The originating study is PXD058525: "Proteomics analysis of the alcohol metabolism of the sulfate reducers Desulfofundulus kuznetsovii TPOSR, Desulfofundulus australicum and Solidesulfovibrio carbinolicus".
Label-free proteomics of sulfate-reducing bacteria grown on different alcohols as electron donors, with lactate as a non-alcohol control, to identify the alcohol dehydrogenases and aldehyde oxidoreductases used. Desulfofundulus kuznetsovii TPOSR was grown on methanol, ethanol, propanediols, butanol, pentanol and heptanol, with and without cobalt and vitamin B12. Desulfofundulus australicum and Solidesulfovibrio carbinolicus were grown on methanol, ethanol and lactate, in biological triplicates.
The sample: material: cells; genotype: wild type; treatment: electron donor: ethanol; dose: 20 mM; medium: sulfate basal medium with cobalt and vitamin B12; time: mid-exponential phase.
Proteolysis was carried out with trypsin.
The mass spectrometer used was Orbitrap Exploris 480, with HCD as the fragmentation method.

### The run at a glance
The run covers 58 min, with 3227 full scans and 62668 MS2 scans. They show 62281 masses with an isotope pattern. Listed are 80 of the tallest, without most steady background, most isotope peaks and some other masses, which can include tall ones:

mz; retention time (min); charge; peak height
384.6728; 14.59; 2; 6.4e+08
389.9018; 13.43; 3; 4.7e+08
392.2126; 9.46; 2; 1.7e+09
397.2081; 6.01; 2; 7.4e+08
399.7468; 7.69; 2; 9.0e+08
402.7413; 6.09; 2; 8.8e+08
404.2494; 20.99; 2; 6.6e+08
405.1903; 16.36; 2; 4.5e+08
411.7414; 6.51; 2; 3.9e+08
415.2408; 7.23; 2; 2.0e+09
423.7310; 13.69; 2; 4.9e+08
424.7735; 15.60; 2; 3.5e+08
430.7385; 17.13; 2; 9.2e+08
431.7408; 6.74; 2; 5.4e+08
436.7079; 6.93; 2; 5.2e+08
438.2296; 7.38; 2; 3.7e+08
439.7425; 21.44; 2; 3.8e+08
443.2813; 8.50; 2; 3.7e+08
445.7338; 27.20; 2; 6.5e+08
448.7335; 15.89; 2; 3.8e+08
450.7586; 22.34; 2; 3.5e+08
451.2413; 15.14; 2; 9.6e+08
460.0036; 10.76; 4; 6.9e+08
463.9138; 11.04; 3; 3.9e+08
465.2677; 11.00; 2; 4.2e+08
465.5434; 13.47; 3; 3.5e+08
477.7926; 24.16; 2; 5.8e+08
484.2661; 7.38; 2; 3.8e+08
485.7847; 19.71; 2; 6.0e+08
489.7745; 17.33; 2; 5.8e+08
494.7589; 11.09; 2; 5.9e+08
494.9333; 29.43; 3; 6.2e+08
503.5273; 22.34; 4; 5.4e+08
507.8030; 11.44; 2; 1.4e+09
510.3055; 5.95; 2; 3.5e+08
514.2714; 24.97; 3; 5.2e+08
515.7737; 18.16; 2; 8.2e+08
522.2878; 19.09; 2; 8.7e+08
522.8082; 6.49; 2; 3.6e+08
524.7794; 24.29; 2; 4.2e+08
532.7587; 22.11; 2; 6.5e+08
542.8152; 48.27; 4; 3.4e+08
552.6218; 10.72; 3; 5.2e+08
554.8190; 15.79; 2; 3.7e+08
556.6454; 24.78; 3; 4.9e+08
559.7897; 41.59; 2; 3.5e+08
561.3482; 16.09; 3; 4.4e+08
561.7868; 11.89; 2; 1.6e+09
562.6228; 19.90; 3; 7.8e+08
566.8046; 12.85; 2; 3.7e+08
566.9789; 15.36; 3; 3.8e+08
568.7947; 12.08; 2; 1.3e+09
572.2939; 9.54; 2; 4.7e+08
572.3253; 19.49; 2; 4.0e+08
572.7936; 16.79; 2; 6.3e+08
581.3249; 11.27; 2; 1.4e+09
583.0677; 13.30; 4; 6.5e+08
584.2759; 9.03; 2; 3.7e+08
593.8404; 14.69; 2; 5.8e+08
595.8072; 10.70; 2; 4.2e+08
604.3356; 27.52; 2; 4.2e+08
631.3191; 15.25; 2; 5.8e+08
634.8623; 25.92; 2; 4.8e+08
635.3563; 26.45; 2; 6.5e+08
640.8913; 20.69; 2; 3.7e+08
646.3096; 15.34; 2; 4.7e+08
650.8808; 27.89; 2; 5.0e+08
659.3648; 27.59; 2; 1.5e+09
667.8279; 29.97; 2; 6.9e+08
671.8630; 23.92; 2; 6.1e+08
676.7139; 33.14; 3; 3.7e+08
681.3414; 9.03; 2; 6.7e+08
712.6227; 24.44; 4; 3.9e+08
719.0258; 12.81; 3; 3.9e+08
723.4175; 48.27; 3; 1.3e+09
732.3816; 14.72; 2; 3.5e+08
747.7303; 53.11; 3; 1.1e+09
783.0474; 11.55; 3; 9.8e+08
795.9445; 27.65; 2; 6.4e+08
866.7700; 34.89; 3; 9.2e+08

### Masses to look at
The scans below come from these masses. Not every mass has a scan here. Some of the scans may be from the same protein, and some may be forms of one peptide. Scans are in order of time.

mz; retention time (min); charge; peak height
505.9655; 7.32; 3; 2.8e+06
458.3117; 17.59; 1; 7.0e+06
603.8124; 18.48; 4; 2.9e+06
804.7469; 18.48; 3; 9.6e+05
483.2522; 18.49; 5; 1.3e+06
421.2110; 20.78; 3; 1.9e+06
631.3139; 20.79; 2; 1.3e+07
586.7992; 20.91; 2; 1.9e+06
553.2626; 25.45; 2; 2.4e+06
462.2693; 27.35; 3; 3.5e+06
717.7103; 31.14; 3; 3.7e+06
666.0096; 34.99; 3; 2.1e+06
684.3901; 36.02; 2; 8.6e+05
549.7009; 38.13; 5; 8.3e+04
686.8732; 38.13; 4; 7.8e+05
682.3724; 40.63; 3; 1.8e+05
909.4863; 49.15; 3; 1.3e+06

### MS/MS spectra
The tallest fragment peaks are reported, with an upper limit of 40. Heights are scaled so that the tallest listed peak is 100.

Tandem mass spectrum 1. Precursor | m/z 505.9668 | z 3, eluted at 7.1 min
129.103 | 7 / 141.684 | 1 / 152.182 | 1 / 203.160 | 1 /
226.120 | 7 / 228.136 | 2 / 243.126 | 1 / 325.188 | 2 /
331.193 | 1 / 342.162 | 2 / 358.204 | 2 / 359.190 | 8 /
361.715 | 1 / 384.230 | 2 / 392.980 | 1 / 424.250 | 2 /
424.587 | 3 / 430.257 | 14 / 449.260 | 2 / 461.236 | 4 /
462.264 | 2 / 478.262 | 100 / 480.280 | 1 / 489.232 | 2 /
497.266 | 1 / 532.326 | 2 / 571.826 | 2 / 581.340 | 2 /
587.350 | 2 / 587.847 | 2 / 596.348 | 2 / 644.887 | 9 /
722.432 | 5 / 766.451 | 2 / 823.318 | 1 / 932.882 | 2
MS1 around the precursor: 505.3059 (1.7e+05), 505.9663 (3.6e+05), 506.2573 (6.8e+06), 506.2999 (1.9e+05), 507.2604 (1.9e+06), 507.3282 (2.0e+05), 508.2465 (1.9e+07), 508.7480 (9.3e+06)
What each peak is: y1-H2O+ at 129.10; b3+ at 228.14; b4+ at 325.19; y7++ at 361.72; y12+++ at 430.26; y10++ at 532.33; y11-NH3++ at 587.85; y11++ at 596.35; y12++ at 644.89; y7+ at 722.43
Sequence: GGLPQVNKPGHVGKK (strong, 90%)
From: Thiosulfate reductase (C3Y92_16355, A0A4P6HN92, Solidesulfovibrio carbinolicus)

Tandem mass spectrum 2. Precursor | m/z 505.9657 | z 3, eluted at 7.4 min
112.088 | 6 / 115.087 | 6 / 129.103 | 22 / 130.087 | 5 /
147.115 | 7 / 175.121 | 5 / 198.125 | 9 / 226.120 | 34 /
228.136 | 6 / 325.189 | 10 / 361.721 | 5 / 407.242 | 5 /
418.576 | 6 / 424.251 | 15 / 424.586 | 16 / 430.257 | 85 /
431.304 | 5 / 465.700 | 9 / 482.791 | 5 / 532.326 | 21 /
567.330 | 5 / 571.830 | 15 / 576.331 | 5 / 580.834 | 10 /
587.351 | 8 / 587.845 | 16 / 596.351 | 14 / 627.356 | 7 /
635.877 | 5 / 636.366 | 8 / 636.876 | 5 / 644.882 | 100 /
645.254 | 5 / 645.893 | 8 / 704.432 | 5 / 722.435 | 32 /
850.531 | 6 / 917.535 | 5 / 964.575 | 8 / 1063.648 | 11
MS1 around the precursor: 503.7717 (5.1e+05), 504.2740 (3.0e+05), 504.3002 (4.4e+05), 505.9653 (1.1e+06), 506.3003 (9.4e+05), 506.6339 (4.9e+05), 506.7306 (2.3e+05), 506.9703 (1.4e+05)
The same precursor as scan 1 and at about the same time. Recurring here: that scan's b3+, b4+, y7+, y7++, y10++, y11++, y12++ and y12+++.
What each peak is: y1-H2O+ at 129.10; y1-NH3+ at 130.09; y1+ at 147.12; int(PQ-CO) at 198.13; int(PQ) at 226.12; b3+ at 228.14; b4+ at 325.19; y7++ at 361.72; y12+++ at 430.26; y4+ at 431.30; y9++ at 482.79; y10++ at 532.33; int(PQVNK) at 567.33; int(PGHVGK) at 576.33; y11-NH3++ at 587.85; y11++ at 596.35; y12-NH3++ at 636.37; y12++ at 644.88; y7+ at 722.44; y8+ at 850.53; y9+ at 964.58; y10+ at 1063.65
Sequence: GGLPQVNKPGHVGKK (very strong, 99%)
From: Thiosulfate reductase (C3Y92_16355, A0A4P6HN92, Solidesulfovibrio carbinolicus)

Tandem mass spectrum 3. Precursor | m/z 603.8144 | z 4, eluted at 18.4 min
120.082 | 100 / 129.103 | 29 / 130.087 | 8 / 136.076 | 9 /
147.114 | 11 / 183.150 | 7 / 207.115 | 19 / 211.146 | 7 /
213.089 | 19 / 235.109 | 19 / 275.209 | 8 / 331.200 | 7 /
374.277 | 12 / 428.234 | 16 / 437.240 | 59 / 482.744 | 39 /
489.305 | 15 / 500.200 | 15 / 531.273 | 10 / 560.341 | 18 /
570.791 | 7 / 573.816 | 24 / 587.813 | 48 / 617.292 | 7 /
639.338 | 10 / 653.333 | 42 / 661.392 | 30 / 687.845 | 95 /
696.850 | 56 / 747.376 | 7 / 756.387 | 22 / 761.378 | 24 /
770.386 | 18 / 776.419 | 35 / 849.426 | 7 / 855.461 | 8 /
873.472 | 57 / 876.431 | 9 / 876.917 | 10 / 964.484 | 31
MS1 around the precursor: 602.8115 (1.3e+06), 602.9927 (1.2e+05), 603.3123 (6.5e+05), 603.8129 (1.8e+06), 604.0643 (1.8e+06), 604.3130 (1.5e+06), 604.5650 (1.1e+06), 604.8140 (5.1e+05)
What each peak is: imm(F) at 120.08; y1-H2O+ at 129.10; y1-NH3+ at 130.09; imm(Y) at 136.08; y1+ at 147.11; int(PL-CO) at 183.15; a2+ at 207.12; int(PL) at 211.15; int(DP) at 213.09; b2+ at 235.11; y2+ at 275.21; y6++ at 331.20; y3+ at 374.28; y8-H2O++ at 428.23; y8++ at 437.24; b8++ at 482.74; y4+ at 489.31; int(PDTAD) at 500.20; b9++ at 531.27; y5+ at 560.34; b10++ at 587.81; b11++ at 653.33; y6+ at 661.39; b12-H2O++ at 687.85; b12++ at 696.85; b13-H2O++ at 761.38; b13++ at 770.39; y7+ at 776.42; y8-H2O+ at 855.46; y8+ at 873.47; b15++ at 876.43; b8+ at 964.48
Sequence: AYIAHRHDPLMSFPDTADVKK (very strong, 99%)
From: Thiosulfate reductase (C3Y92_16355, A0A4P6HN92, Solidesulfovibrio carbinolicus)

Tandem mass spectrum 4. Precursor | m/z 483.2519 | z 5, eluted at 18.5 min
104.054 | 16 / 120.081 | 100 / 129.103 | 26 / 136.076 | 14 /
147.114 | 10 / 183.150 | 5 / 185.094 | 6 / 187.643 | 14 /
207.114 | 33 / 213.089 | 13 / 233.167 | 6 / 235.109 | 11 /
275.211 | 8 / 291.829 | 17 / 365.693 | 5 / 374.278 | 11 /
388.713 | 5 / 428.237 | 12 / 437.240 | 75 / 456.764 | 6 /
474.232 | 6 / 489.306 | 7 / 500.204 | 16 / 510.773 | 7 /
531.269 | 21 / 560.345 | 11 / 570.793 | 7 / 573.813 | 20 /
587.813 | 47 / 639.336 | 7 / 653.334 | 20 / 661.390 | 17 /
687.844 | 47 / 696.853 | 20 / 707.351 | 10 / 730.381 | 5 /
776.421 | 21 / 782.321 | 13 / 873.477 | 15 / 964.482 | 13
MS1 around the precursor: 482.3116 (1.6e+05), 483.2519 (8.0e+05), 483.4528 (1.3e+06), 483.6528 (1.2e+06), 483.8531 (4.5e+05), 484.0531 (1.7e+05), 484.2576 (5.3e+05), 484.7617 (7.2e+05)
The same neutral mass as scan 3, in a different charge state and at about the same time. Shared peaks include scan 3's y2+, y3+, y4+, y5+, y6+, y7+, y8+ and y8++.
What each peak is: imm(M) at 104.05; imm(F) at 120.08; y1-H2O+ at 129.10; imm(Y) at 136.08; y1+ at 147.11; int(DP-CO) at 185.09; y3++ at 187.64; a2+ at 207.11; int(DP) at 213.09; b2+ at 235.11; y2+ at 275.21; y8+++ at 291.83; y3+ at 374.28; y7++ at 388.71; y8-H2O++ at 428.24; y8++ at 437.24; b8-NH3++ at 474.23; y4+ at 489.31; int(PDTAD) at 500.20; y9++ at 510.77; b9++ at 531.27; y5+ at 560.35; b10++ at 587.81; b11++ at 653.33; y6+ at 661.39; b12-H2O++ at 687.84; b12++ at 696.85; y7+ at 776.42; y8+ at 873.48; b8+ at 964.48
Sequence: AYIAHRHDPLMSFPDTADVKK (very strong, 99%)
From: Thiosulfate reductase (C3Y92_16355, A0A4P6HN92, Solidesulfovibrio carbinolicus)

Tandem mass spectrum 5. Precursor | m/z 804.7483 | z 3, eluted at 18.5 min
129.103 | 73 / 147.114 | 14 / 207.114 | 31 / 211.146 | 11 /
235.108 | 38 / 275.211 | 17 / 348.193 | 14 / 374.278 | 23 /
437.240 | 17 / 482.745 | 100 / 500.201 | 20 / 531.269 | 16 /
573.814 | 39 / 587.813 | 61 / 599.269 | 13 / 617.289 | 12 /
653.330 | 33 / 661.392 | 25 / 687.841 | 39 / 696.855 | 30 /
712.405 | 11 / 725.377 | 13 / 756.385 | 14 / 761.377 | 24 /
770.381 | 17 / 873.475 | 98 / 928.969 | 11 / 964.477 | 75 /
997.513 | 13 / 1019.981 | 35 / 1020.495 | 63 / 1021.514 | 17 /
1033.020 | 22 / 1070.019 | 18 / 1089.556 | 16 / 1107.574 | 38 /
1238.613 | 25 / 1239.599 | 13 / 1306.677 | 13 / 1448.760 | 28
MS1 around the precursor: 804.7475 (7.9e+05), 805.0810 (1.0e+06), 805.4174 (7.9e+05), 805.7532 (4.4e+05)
The same neutral mass as scan 4, in a different charge state and at about the same time. Recurring here: that scan's b11++, b12++, y1+, y2+, y3+, y6+, y8+ and y8++.
What each peak is: y1-H2O+ at 129.10; y1+ at 147.11; a2+ at 207.11; int(PL) at 211.15; b2+ at 235.11; y2+ at 275.21; b3+ at 348.19; y3+ at 374.28; y8++ at 437.24; b8++ at 482.75; int(PDTAD) at 500.20; b9++ at 531.27; b10++ at 587.81; int(PDTADV) at 599.27; b11++ at 653.33; y6+ at 661.39; b12-H2O++ at 687.84; b12++ at 696.86; b6+ at 712.41; b13-H2O++ at 761.38; b13++ at 770.38; y8+ at 873.48; y16++ at 928.97; b8+ at 964.48; y17++ at 997.51; b18++ at 1019.98; y18++ at 1033.02; y19++ at 1089.56; y10+ at 1107.57; y11+ at 1238.61; y13+ at 1448.76
Sequence: AYIAHRHDPLMSFPDTADVKK (very strong, 99%)
From: Thiosulfate reductase (C3Y92_16355, A0A4P6HN92, Solidesulfovibrio carbinolicus)

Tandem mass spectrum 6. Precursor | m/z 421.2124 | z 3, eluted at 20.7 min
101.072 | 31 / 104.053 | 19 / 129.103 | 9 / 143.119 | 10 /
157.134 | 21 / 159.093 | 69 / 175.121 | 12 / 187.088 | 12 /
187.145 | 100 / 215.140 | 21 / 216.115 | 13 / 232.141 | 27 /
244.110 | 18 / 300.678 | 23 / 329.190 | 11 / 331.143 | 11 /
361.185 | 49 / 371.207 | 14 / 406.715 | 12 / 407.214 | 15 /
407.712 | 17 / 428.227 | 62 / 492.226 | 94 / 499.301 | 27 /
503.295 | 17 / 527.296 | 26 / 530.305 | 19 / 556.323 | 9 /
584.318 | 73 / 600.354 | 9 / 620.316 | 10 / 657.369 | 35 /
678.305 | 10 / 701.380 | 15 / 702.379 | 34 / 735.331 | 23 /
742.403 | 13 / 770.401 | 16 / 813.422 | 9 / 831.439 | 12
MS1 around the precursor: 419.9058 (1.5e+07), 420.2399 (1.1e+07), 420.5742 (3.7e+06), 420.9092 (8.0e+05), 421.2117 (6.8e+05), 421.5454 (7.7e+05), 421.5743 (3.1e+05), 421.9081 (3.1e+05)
What each peak is: imm(M) at 104.05; imm(W) at 159.09; y1+ at 175.12; int(GW-CO) at 216.12; y2+ at 232.14; int(GW) at 244.11; y5-NH3++ at 331.14; y3+ at 361.19; b3+ at 371.21; b4+ at 428.23; y4+ at 492.23; a5+ at 499.30; b5+ at 527.30; a6+ at 556.32; b6+ at 584.32; y5+ at 678.31; y6+ at 735.33; a7+ at 742.40; b7+ at 770.40
Sequence: RVDGVGWMEGR (very strong, 99%)
From: Thiosulfate reductase (C3Y92_16355, A0A4P6HN92, Solidesulfovibrio carbinolicus)

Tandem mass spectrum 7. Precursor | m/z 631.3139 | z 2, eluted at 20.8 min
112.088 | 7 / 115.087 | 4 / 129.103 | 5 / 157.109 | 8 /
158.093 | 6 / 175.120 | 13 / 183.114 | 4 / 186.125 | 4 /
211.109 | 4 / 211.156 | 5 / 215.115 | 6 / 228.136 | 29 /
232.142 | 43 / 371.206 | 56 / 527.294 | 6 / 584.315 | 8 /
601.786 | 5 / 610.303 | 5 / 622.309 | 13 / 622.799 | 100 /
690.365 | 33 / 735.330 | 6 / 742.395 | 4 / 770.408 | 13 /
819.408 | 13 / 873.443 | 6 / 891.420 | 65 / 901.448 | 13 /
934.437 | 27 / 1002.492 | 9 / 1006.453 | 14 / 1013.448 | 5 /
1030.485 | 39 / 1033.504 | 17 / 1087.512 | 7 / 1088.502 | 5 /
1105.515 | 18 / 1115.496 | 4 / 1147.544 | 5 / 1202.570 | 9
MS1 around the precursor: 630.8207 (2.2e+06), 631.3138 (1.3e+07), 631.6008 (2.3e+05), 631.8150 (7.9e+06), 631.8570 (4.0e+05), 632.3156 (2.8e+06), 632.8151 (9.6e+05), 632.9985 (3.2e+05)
The same neutral mass as scan 6, at another charge and at about the same time. Shared peaks include that scan's b3+, b5+, b6+, b7+, y1+, y2+ and y6+.
What each peak is: imm(R-NH3) at 112.09; y1-H2O+ at 157.11; y1-NH3+ at 158.09; y1+ at 175.12; y2-NH3+ at 215.12; y2+ at 232.14; b3+ at 371.21; b5+ at 527.29; b6+ at 584.32; precursor-H2O++ at 622.31; precursor-NH3++ at 622.80; y6+ at 735.33; b7+ at 770.41; a8+ at 873.44; y8+ at 891.42; b8+ at 901.45; a9+ at 1002.49; y9+ at 1006.45; b9-NH3+ at 1013.45; b9+ at 1030.49; b10+ at 1087.51; y10-NH3+ at 1088.50; y10+ at 1105.52
Sequence: RVDGVGWMEGR (very strong, 99%)
From: Thiosulfate reductase (C3Y92_16355, A0A4P6HN92, Solidesulfovibrio carbinolicus)
Likely interfering peptide: INVDEPTVSMR/2 at m/z 630.82, with b2+ at 228.14; y6+ at 690.37; y7+ at 819.41; y8+ at 934.44; y9+ at 1033.50; y10+ at 1147.54

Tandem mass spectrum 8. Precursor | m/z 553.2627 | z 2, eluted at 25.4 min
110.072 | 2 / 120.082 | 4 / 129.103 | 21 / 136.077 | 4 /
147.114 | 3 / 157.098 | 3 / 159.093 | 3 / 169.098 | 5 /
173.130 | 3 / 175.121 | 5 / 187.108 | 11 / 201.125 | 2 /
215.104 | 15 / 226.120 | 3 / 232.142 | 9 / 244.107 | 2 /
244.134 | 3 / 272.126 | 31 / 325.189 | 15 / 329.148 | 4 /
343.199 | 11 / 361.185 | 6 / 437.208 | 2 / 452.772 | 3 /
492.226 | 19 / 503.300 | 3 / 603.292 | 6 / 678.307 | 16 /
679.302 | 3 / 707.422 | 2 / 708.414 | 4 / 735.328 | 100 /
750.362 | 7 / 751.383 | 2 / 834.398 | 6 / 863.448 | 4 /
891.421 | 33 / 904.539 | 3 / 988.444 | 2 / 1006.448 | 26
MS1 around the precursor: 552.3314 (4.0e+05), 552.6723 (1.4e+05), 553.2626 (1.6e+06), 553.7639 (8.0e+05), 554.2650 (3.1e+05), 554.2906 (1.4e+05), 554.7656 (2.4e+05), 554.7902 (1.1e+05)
Compared with scan 7, the neutral mass is about 156.10 Da lighter. Recurring here: scan 7's y1+, y2+, y6+, y8+ and y9+. Shifted by that mass: that scan's b3+ to 215.10 (b2+ here).
What each peak is: int(GV-CO) at 129.10; int(GV) at 157.10; imm(W) at 159.09; y1+ at 175.12; a2+ at 187.11; b2+ at 215.10; y2+ at 232.14; a3+ at 244.13; b3+ at 272.13; int(DGVG) at 329.15; y3+ at 361.19; y8-H2O++ at 437.21; y4+ at 492.23; y5+ at 678.31; y6+ at 735.33; y7+ at 834.40; y8+ at 891.42; y9-H2O+ at 988.44; y9+ at 1006.45
Sequence: VDGVGWMEGR (very strong, 99%)
From: Thiosulfate reductase (C3Y92_16355, A0A4P6HN92, Solidesulfovibrio carbinolicus)

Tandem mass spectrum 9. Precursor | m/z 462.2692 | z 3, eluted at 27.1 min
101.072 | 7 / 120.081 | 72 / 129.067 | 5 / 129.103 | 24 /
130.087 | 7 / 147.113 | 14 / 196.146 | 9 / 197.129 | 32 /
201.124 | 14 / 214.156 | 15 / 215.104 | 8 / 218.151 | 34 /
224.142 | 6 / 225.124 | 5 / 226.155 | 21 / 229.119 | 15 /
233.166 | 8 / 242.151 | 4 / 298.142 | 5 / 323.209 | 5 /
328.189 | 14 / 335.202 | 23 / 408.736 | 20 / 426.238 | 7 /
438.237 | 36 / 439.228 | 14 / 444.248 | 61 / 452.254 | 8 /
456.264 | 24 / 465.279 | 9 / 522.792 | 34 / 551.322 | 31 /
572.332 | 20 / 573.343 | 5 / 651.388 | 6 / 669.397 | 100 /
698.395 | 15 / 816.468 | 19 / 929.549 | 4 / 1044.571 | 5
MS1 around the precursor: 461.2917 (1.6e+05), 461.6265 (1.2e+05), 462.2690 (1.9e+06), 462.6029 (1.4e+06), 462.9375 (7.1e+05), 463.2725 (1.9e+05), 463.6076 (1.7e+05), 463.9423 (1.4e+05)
What each peak is: a1+ at 101.07; imm(F) at 120.08; y1-H2O+ at 129.10; y1-NH3+ at 130.09; y1+ at 147.11; y2-NH3+ at 201.12; a2+ at 214.16; int(VD) at 215.10; y2+ at 218.15; b2-H2O+ at 224.14; b2-NH3+ at 225.12; int(PK) at 226.16; int(DL) at 229.12; b2+ at 242.15; int(PEA) at 298.14; b3-H2O+ at 323.21; int(LVD) at 328.19; y6++ at 335.20; y7++ at 408.74; y4-H2O+ at 426.24; b4-H2O+ at 438.24; y4+ at 444.25; int(PKPE) at 452.25; precursor-H2O+++ at 456.26; y8++ at 465.28; y9++ at 522.79; b5-H2O+ at 551.32; y10++ at 572.33; y6-H2O+ at 651.39; y6+ at 669.40; b6-H2O+ at 698.40; y7+ at 816.47; y8+ at 929.55; y9+ at 1044.57
Sequence: QLVDLFPKPEAK (very strong, 99%)
From: Thiosulfate reductase (C3Y92_16355, A0A4P6HN92, Solidesulfovibrio carbinolicus)

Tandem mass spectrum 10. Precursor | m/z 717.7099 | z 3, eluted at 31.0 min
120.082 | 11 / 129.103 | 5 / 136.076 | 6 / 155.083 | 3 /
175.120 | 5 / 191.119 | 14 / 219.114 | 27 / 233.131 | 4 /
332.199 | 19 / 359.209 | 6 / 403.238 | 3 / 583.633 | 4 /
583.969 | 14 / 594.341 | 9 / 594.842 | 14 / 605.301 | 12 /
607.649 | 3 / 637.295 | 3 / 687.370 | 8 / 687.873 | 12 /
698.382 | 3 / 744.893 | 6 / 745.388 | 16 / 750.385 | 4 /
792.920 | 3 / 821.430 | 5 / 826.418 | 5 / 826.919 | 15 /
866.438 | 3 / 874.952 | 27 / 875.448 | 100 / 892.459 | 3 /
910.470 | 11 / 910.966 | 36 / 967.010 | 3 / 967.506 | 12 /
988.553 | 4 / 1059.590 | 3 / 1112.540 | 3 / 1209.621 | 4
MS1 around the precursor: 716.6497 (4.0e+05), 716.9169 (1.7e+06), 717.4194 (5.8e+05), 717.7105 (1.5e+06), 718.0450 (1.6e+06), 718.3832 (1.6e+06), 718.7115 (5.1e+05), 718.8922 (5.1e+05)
What each peak is: imm(F) at 120.08; imm(Y) at 136.08; y1+ at 175.12; a2+ at 191.12; b2+ at 219.11; b3+ at 332.20; b4+ at 403.24; y12++ at 594.34; y14++ at 687.37; y14++ iso1 at 687.87; y15++ at 744.89; y16++ at 826.42; y17-NH3++ at 866.44; y17++ at 874.95; y18++ at 910.47; y19++ at 967.01
Sequence: AFIAPYDADFAAAATGVPARR (strong, 90%)
From: Thiosulfate reductase (C3Y92_16355, A0A4P6HN92, Solidesulfovibrio carbinolicus)

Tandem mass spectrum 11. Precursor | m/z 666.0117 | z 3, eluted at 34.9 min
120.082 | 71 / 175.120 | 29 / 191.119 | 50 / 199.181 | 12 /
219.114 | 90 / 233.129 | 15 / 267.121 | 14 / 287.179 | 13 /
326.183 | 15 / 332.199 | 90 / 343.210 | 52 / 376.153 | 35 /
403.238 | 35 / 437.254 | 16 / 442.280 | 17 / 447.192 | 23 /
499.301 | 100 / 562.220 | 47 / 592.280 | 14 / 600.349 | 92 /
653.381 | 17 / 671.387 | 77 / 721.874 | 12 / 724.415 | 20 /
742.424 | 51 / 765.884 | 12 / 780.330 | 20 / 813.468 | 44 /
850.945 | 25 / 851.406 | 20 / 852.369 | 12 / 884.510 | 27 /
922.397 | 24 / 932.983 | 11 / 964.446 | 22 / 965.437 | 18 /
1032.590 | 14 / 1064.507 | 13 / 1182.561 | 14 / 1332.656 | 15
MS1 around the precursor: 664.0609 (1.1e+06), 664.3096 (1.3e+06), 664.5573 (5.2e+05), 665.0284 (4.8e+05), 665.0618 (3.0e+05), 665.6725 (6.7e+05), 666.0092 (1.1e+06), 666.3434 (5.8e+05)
What each peak is: imm(F) at 120.08; y1+ at 175.12; a2+ at 191.12; b2+ at 219.11; y3-NH3+ at 326.18; b3+ at 332.20; y3+ at 343.21; int(PYD) at 376.15; b4+ at 403.24; y4+ at 442.28; int(APYD) at 447.19; y5+ at 499.30; int(PYDAD) at 562.22; y6+ at 600.35; y7-H2O+ at 653.38; y7+ at 671.39; y8-H2O+ at 724.42; y8+ at 742.42; y9+ at 813.47; b9+ at 964.45; b11+ at 1182.56; y14+ at 1332.66
Sequence: AFIAPYDADFAAAATGVPAR via the M+1 peak (very strong, 99%)
From: Thiosulfate reductase (C3Y92_16355, A0A4P6HN92, Solidesulfovibrio carbinolicus)

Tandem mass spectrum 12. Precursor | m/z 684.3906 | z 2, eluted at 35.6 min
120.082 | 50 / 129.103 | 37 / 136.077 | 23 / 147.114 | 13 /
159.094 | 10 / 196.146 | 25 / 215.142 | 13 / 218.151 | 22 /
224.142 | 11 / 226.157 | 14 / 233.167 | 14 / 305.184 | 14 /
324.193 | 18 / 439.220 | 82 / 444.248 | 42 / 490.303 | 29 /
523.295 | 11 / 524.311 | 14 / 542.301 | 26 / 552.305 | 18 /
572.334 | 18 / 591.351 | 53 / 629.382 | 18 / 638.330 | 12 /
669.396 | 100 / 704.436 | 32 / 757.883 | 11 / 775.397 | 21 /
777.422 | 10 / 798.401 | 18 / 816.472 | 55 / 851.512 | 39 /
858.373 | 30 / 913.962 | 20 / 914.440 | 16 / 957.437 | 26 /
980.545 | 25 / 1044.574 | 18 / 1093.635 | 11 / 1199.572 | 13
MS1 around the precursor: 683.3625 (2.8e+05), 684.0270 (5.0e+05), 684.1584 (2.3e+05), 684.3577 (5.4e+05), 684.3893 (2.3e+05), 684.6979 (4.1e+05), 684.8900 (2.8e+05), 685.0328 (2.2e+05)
Against scan 9, this peptide measures about 17.02 Da lighter. The peaks in common include scan 9's y1+, y2+, y4+, y6+, y7+ and y9+.
What each peak is: imm(F) at 120.08; y1-H2O+ at 129.10; y1+ at 147.11; y2+ at 218.15; int(PK) at 226.16; b3+ at 324.19; b4+ at 439.22; y4+ at 444.25; a5+ at 524.31; b5+ at 552.31; y5+ at 572.33; y6+ at 669.40; y7+ at 816.47; y9+ at 1044.57
Sequence: [-17.0265]-QLVDLFPKPEAK (strong, 90%)
From: Thiosulfate reductase (C3Y92_16355, A0A4P6HN92, Solidesulfovibrio carbinolicus)

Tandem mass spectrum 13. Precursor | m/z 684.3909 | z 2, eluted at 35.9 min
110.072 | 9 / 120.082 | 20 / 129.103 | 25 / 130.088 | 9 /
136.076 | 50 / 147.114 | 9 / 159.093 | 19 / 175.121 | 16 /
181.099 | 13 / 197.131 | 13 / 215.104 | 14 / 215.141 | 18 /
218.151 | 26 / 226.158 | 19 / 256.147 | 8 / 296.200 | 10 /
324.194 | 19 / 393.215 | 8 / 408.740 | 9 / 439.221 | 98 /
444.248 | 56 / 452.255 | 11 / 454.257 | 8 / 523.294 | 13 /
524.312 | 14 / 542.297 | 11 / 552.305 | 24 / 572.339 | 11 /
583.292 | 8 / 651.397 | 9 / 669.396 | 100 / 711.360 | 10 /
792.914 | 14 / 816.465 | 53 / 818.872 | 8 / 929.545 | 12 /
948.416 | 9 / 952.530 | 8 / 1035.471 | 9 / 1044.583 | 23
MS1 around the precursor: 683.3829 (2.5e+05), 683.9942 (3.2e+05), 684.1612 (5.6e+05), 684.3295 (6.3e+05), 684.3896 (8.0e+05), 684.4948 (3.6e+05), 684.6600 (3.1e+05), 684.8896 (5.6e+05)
The same precursor as scan 12 and at about the same time. The peaks in common include that scan's b5+, y1+, y2+, y4+, y5+, y6+, y7+ and y9+.
What each peak is: imm(F) at 120.08; y1-H2O+ at 129.10; y1-NH3+ at 130.09; y1+ at 147.11; a2+ at 197.13; int(VD) at 215.10; y2+ at 218.15; int(PK) at 226.16; a3+ at 296.20; b3+ at 324.19; y7++ at 408.74; b4+ at 439.22; y4+ at 444.25; int(PKPE) at 452.26; b8-NH3++ at 454.26; int(PKPEA) at 523.29; a5+ at 524.31; b5+ at 552.31; y5+ at 572.34; y6+ at 669.40; y7+ at 816.47; y8+ at 929.55; y9+ at 1044.58
Sequence: [-17.0265]-QLVDLFPKPEAK (strong, 90%)
From: Thiosulfate reductase (C3Y92_16355, A0A4P6HN92, Solidesulfovibrio carbinolicus)

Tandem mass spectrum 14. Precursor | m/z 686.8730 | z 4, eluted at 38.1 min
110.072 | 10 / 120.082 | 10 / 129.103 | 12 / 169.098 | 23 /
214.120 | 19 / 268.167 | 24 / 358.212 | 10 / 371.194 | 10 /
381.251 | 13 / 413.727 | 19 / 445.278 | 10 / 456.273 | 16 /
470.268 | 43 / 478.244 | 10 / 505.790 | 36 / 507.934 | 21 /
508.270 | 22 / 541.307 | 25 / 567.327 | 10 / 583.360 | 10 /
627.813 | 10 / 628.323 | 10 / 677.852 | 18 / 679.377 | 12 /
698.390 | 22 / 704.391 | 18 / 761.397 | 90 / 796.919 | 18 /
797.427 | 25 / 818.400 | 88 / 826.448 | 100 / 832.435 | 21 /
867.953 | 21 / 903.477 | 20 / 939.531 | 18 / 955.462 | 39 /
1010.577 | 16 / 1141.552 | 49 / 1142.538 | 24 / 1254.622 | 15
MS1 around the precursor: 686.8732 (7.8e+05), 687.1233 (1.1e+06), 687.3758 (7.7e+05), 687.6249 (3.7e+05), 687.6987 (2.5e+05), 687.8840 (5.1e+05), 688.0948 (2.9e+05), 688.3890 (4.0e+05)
What each peak is: imm(H) at 110.07; int(AP) at 169.10; int(AAA) at 214.12; int(PAV) at 268.17; int(PAVI) at 381.25; b7++ at 413.73; b8++ at 470.27; y4+ at 478.24; b9++ at 505.79; y13+++ at 507.93; y13+++ iso1 at 508.27; b10++ at 541.31; b5+ at 583.36; y10++ at 627.81; b6+ at 698.39; int(PAVIWH) at 704.39; y13++ at 761.40; y14++ at 796.92; y14++ iso1 at 797.43; y7+ at 818.40; b7+ at 826.45; y15++ at 832.44; y16++ at 867.95; y17++ at 903.48; b8+ at 939.53; y8+ at 955.46; b9+ at 1010.58; y9+ at 1141.55; y10+ at 1254.62
Sequence: IRELADQLAAAAPAVIWHPGWMTAR (very strong, 99%)
From: Thiosulfate reductase (C3Y92_16355, A0A4P6HN92, Solidesulfovibrio carbinolicus)

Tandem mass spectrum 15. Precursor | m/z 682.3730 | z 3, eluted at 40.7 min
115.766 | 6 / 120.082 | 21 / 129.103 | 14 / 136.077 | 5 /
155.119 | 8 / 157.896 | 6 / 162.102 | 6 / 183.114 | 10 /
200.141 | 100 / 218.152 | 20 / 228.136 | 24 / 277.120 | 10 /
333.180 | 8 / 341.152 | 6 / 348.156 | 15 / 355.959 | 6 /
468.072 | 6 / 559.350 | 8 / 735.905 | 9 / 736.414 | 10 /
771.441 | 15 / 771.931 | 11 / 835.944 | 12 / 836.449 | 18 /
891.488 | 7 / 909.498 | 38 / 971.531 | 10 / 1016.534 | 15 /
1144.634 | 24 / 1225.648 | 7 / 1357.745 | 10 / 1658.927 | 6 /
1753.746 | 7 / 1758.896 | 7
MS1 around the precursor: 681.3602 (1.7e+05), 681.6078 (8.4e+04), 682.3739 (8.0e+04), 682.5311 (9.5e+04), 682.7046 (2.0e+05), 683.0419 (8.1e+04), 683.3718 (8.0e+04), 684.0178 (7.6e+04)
What each peak is: imm(F) at 120.08; y1-H2O+ at 129.10; a2+ at 200.14; y2+ at 218.15; b2+ at 228.14; int(FE) at 277.12; y3+ at 333.18; int(FEA) at 348.16; y5+ at 559.35; y14++ at 771.44; y16++ at 909.50; y9+ at 1016.53; y10+ at 1144.63; y12+ at 1357.75
Sequence: NIFEAINVKEVNDLLDAK (very strong, 99%)
From: Thiosulfate reductase (C3Y92_16355, A0A4P6HN92, Solidesulfovibrio carbinolicus)

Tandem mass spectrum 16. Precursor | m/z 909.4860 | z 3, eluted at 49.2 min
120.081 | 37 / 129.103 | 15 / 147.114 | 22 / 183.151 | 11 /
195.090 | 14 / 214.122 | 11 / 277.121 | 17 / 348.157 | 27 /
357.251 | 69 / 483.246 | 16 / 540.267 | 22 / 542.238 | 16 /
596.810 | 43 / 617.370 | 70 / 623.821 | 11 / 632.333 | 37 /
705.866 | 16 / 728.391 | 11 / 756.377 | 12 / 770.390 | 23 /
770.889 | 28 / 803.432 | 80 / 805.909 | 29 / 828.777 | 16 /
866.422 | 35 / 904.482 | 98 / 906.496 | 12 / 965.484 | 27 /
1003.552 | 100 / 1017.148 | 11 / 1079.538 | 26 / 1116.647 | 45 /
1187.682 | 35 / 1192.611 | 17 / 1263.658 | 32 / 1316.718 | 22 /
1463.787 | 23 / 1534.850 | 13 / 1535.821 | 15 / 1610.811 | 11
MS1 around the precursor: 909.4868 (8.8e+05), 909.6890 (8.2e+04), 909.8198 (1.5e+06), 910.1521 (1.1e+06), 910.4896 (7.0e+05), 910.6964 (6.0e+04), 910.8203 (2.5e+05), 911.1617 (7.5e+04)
What each peak is: imm(F) at 120.08; y1-H2O+ at 129.10; y1+ at 147.11; b2+ at 195.09; int(VN) at 214.12; int(FE) at 277.12; int(FEA) at 348.16; y3+ at 357.25; b10++ at 483.25; b11++ at 540.27; b5+ at 542.24; b12++ at 596.81; y5+ at 617.37; b13-NH3++ at 623.82; b13++ at 632.33; b14++ at 705.87; y6-H2O+ at 728.39; b15++ at 770.39; b15++ iso1 at 770.89; y7+ at 803.43; b16++ at 805.91; b9+ at 866.42; y8+ at 904.48; b10+ at 965.48; y9+ at 1003.55; b11+ at 1079.54; y10+ at 1116.65; y11+ at 1187.68; b12+ at 1192.61; b13+ at 1263.66; y12+ at 1316.72; y13+ at 1463.79; y14+ at 1534.85; b16+ at 1610.81
Sequence: GHFEAGPGLVNLAFEAIVTGEPYPIK (very strong, 99%)
From: Thiosulfate reductase (C3Y92_16355, A0A4P6HN92, Solidesulfovibrio carbinolicus)

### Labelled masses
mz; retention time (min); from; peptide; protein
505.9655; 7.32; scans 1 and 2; GGLPQVNKPGHVGKK; Thiosulfate reductase (A0A4P6HN92)
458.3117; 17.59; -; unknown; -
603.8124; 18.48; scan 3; AYIAHRHDPLMSFPDTADVKK; Thiosulfate reductase (A0A4P6HN92)
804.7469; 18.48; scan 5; AYIAHRHDPLMSFPDTADVKK; Thiosulfate reductase (A0A4P6HN92)
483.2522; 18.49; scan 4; AYIAHRHDPLMSFPDTADVKK; Thiosulfate reductase (A0A4P6HN92)
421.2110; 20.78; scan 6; RVDGVGWMEGR; Thiosulfate reductase (A0A4P6HN92)
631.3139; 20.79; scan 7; RVDGVGWMEGR; Thiosulfate reductase (A0A4P6HN92)
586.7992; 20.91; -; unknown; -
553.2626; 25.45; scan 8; VDGVGWMEGR; Thiosulfate reductase (A0A4P6HN92)
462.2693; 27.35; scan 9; QLVDLFPKPEAK; Thiosulfate reductase (A0A4P6HN92)
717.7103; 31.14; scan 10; AFIAPYDADFAAAATGVPARR; Thiosulfate reductase (A0A4P6HN92)
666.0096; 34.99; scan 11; AFIAPYDADFAAAATGVPAR via the M+1 peak; Thiosulfate reductase (A0A4P6HN92)
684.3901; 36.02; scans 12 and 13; [-17.0265]-QLVDLFPKPEAK; Thiosulfate reductase (A0A4P6HN92)
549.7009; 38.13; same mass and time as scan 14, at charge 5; IRELADQLAAAAPAVIWHPGWMTAR; Thiosulfate reductase (A0A4P6HN92)
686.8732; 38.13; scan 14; IRELADQLAAAAPAVIWHPGWMTAR; Thiosulfate reductase (A0A4P6HN92)
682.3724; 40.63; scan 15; NIFEAINVKEVNDLLDAK; Thiosulfate reductase (A0A4P6HN92)
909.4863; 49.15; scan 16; GHFEAGPGLVNLAFEAIVTGEPYPIK; Thiosulfate reductase (A0A4P6HN92)

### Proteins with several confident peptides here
- Scans 1, 2, 3, 4, 5, 6, 7, 8, 9, 10, 11, 12, 13, 14, 15 and 16: 10 peptides of Thiosulfate reductase (C3Y92_16355, A0A4P6HN92, Solidesulfovibrio carbinolicus). These scans cover residues 171-188, 253-298, 323-337 and 341-410 of its 695 residues.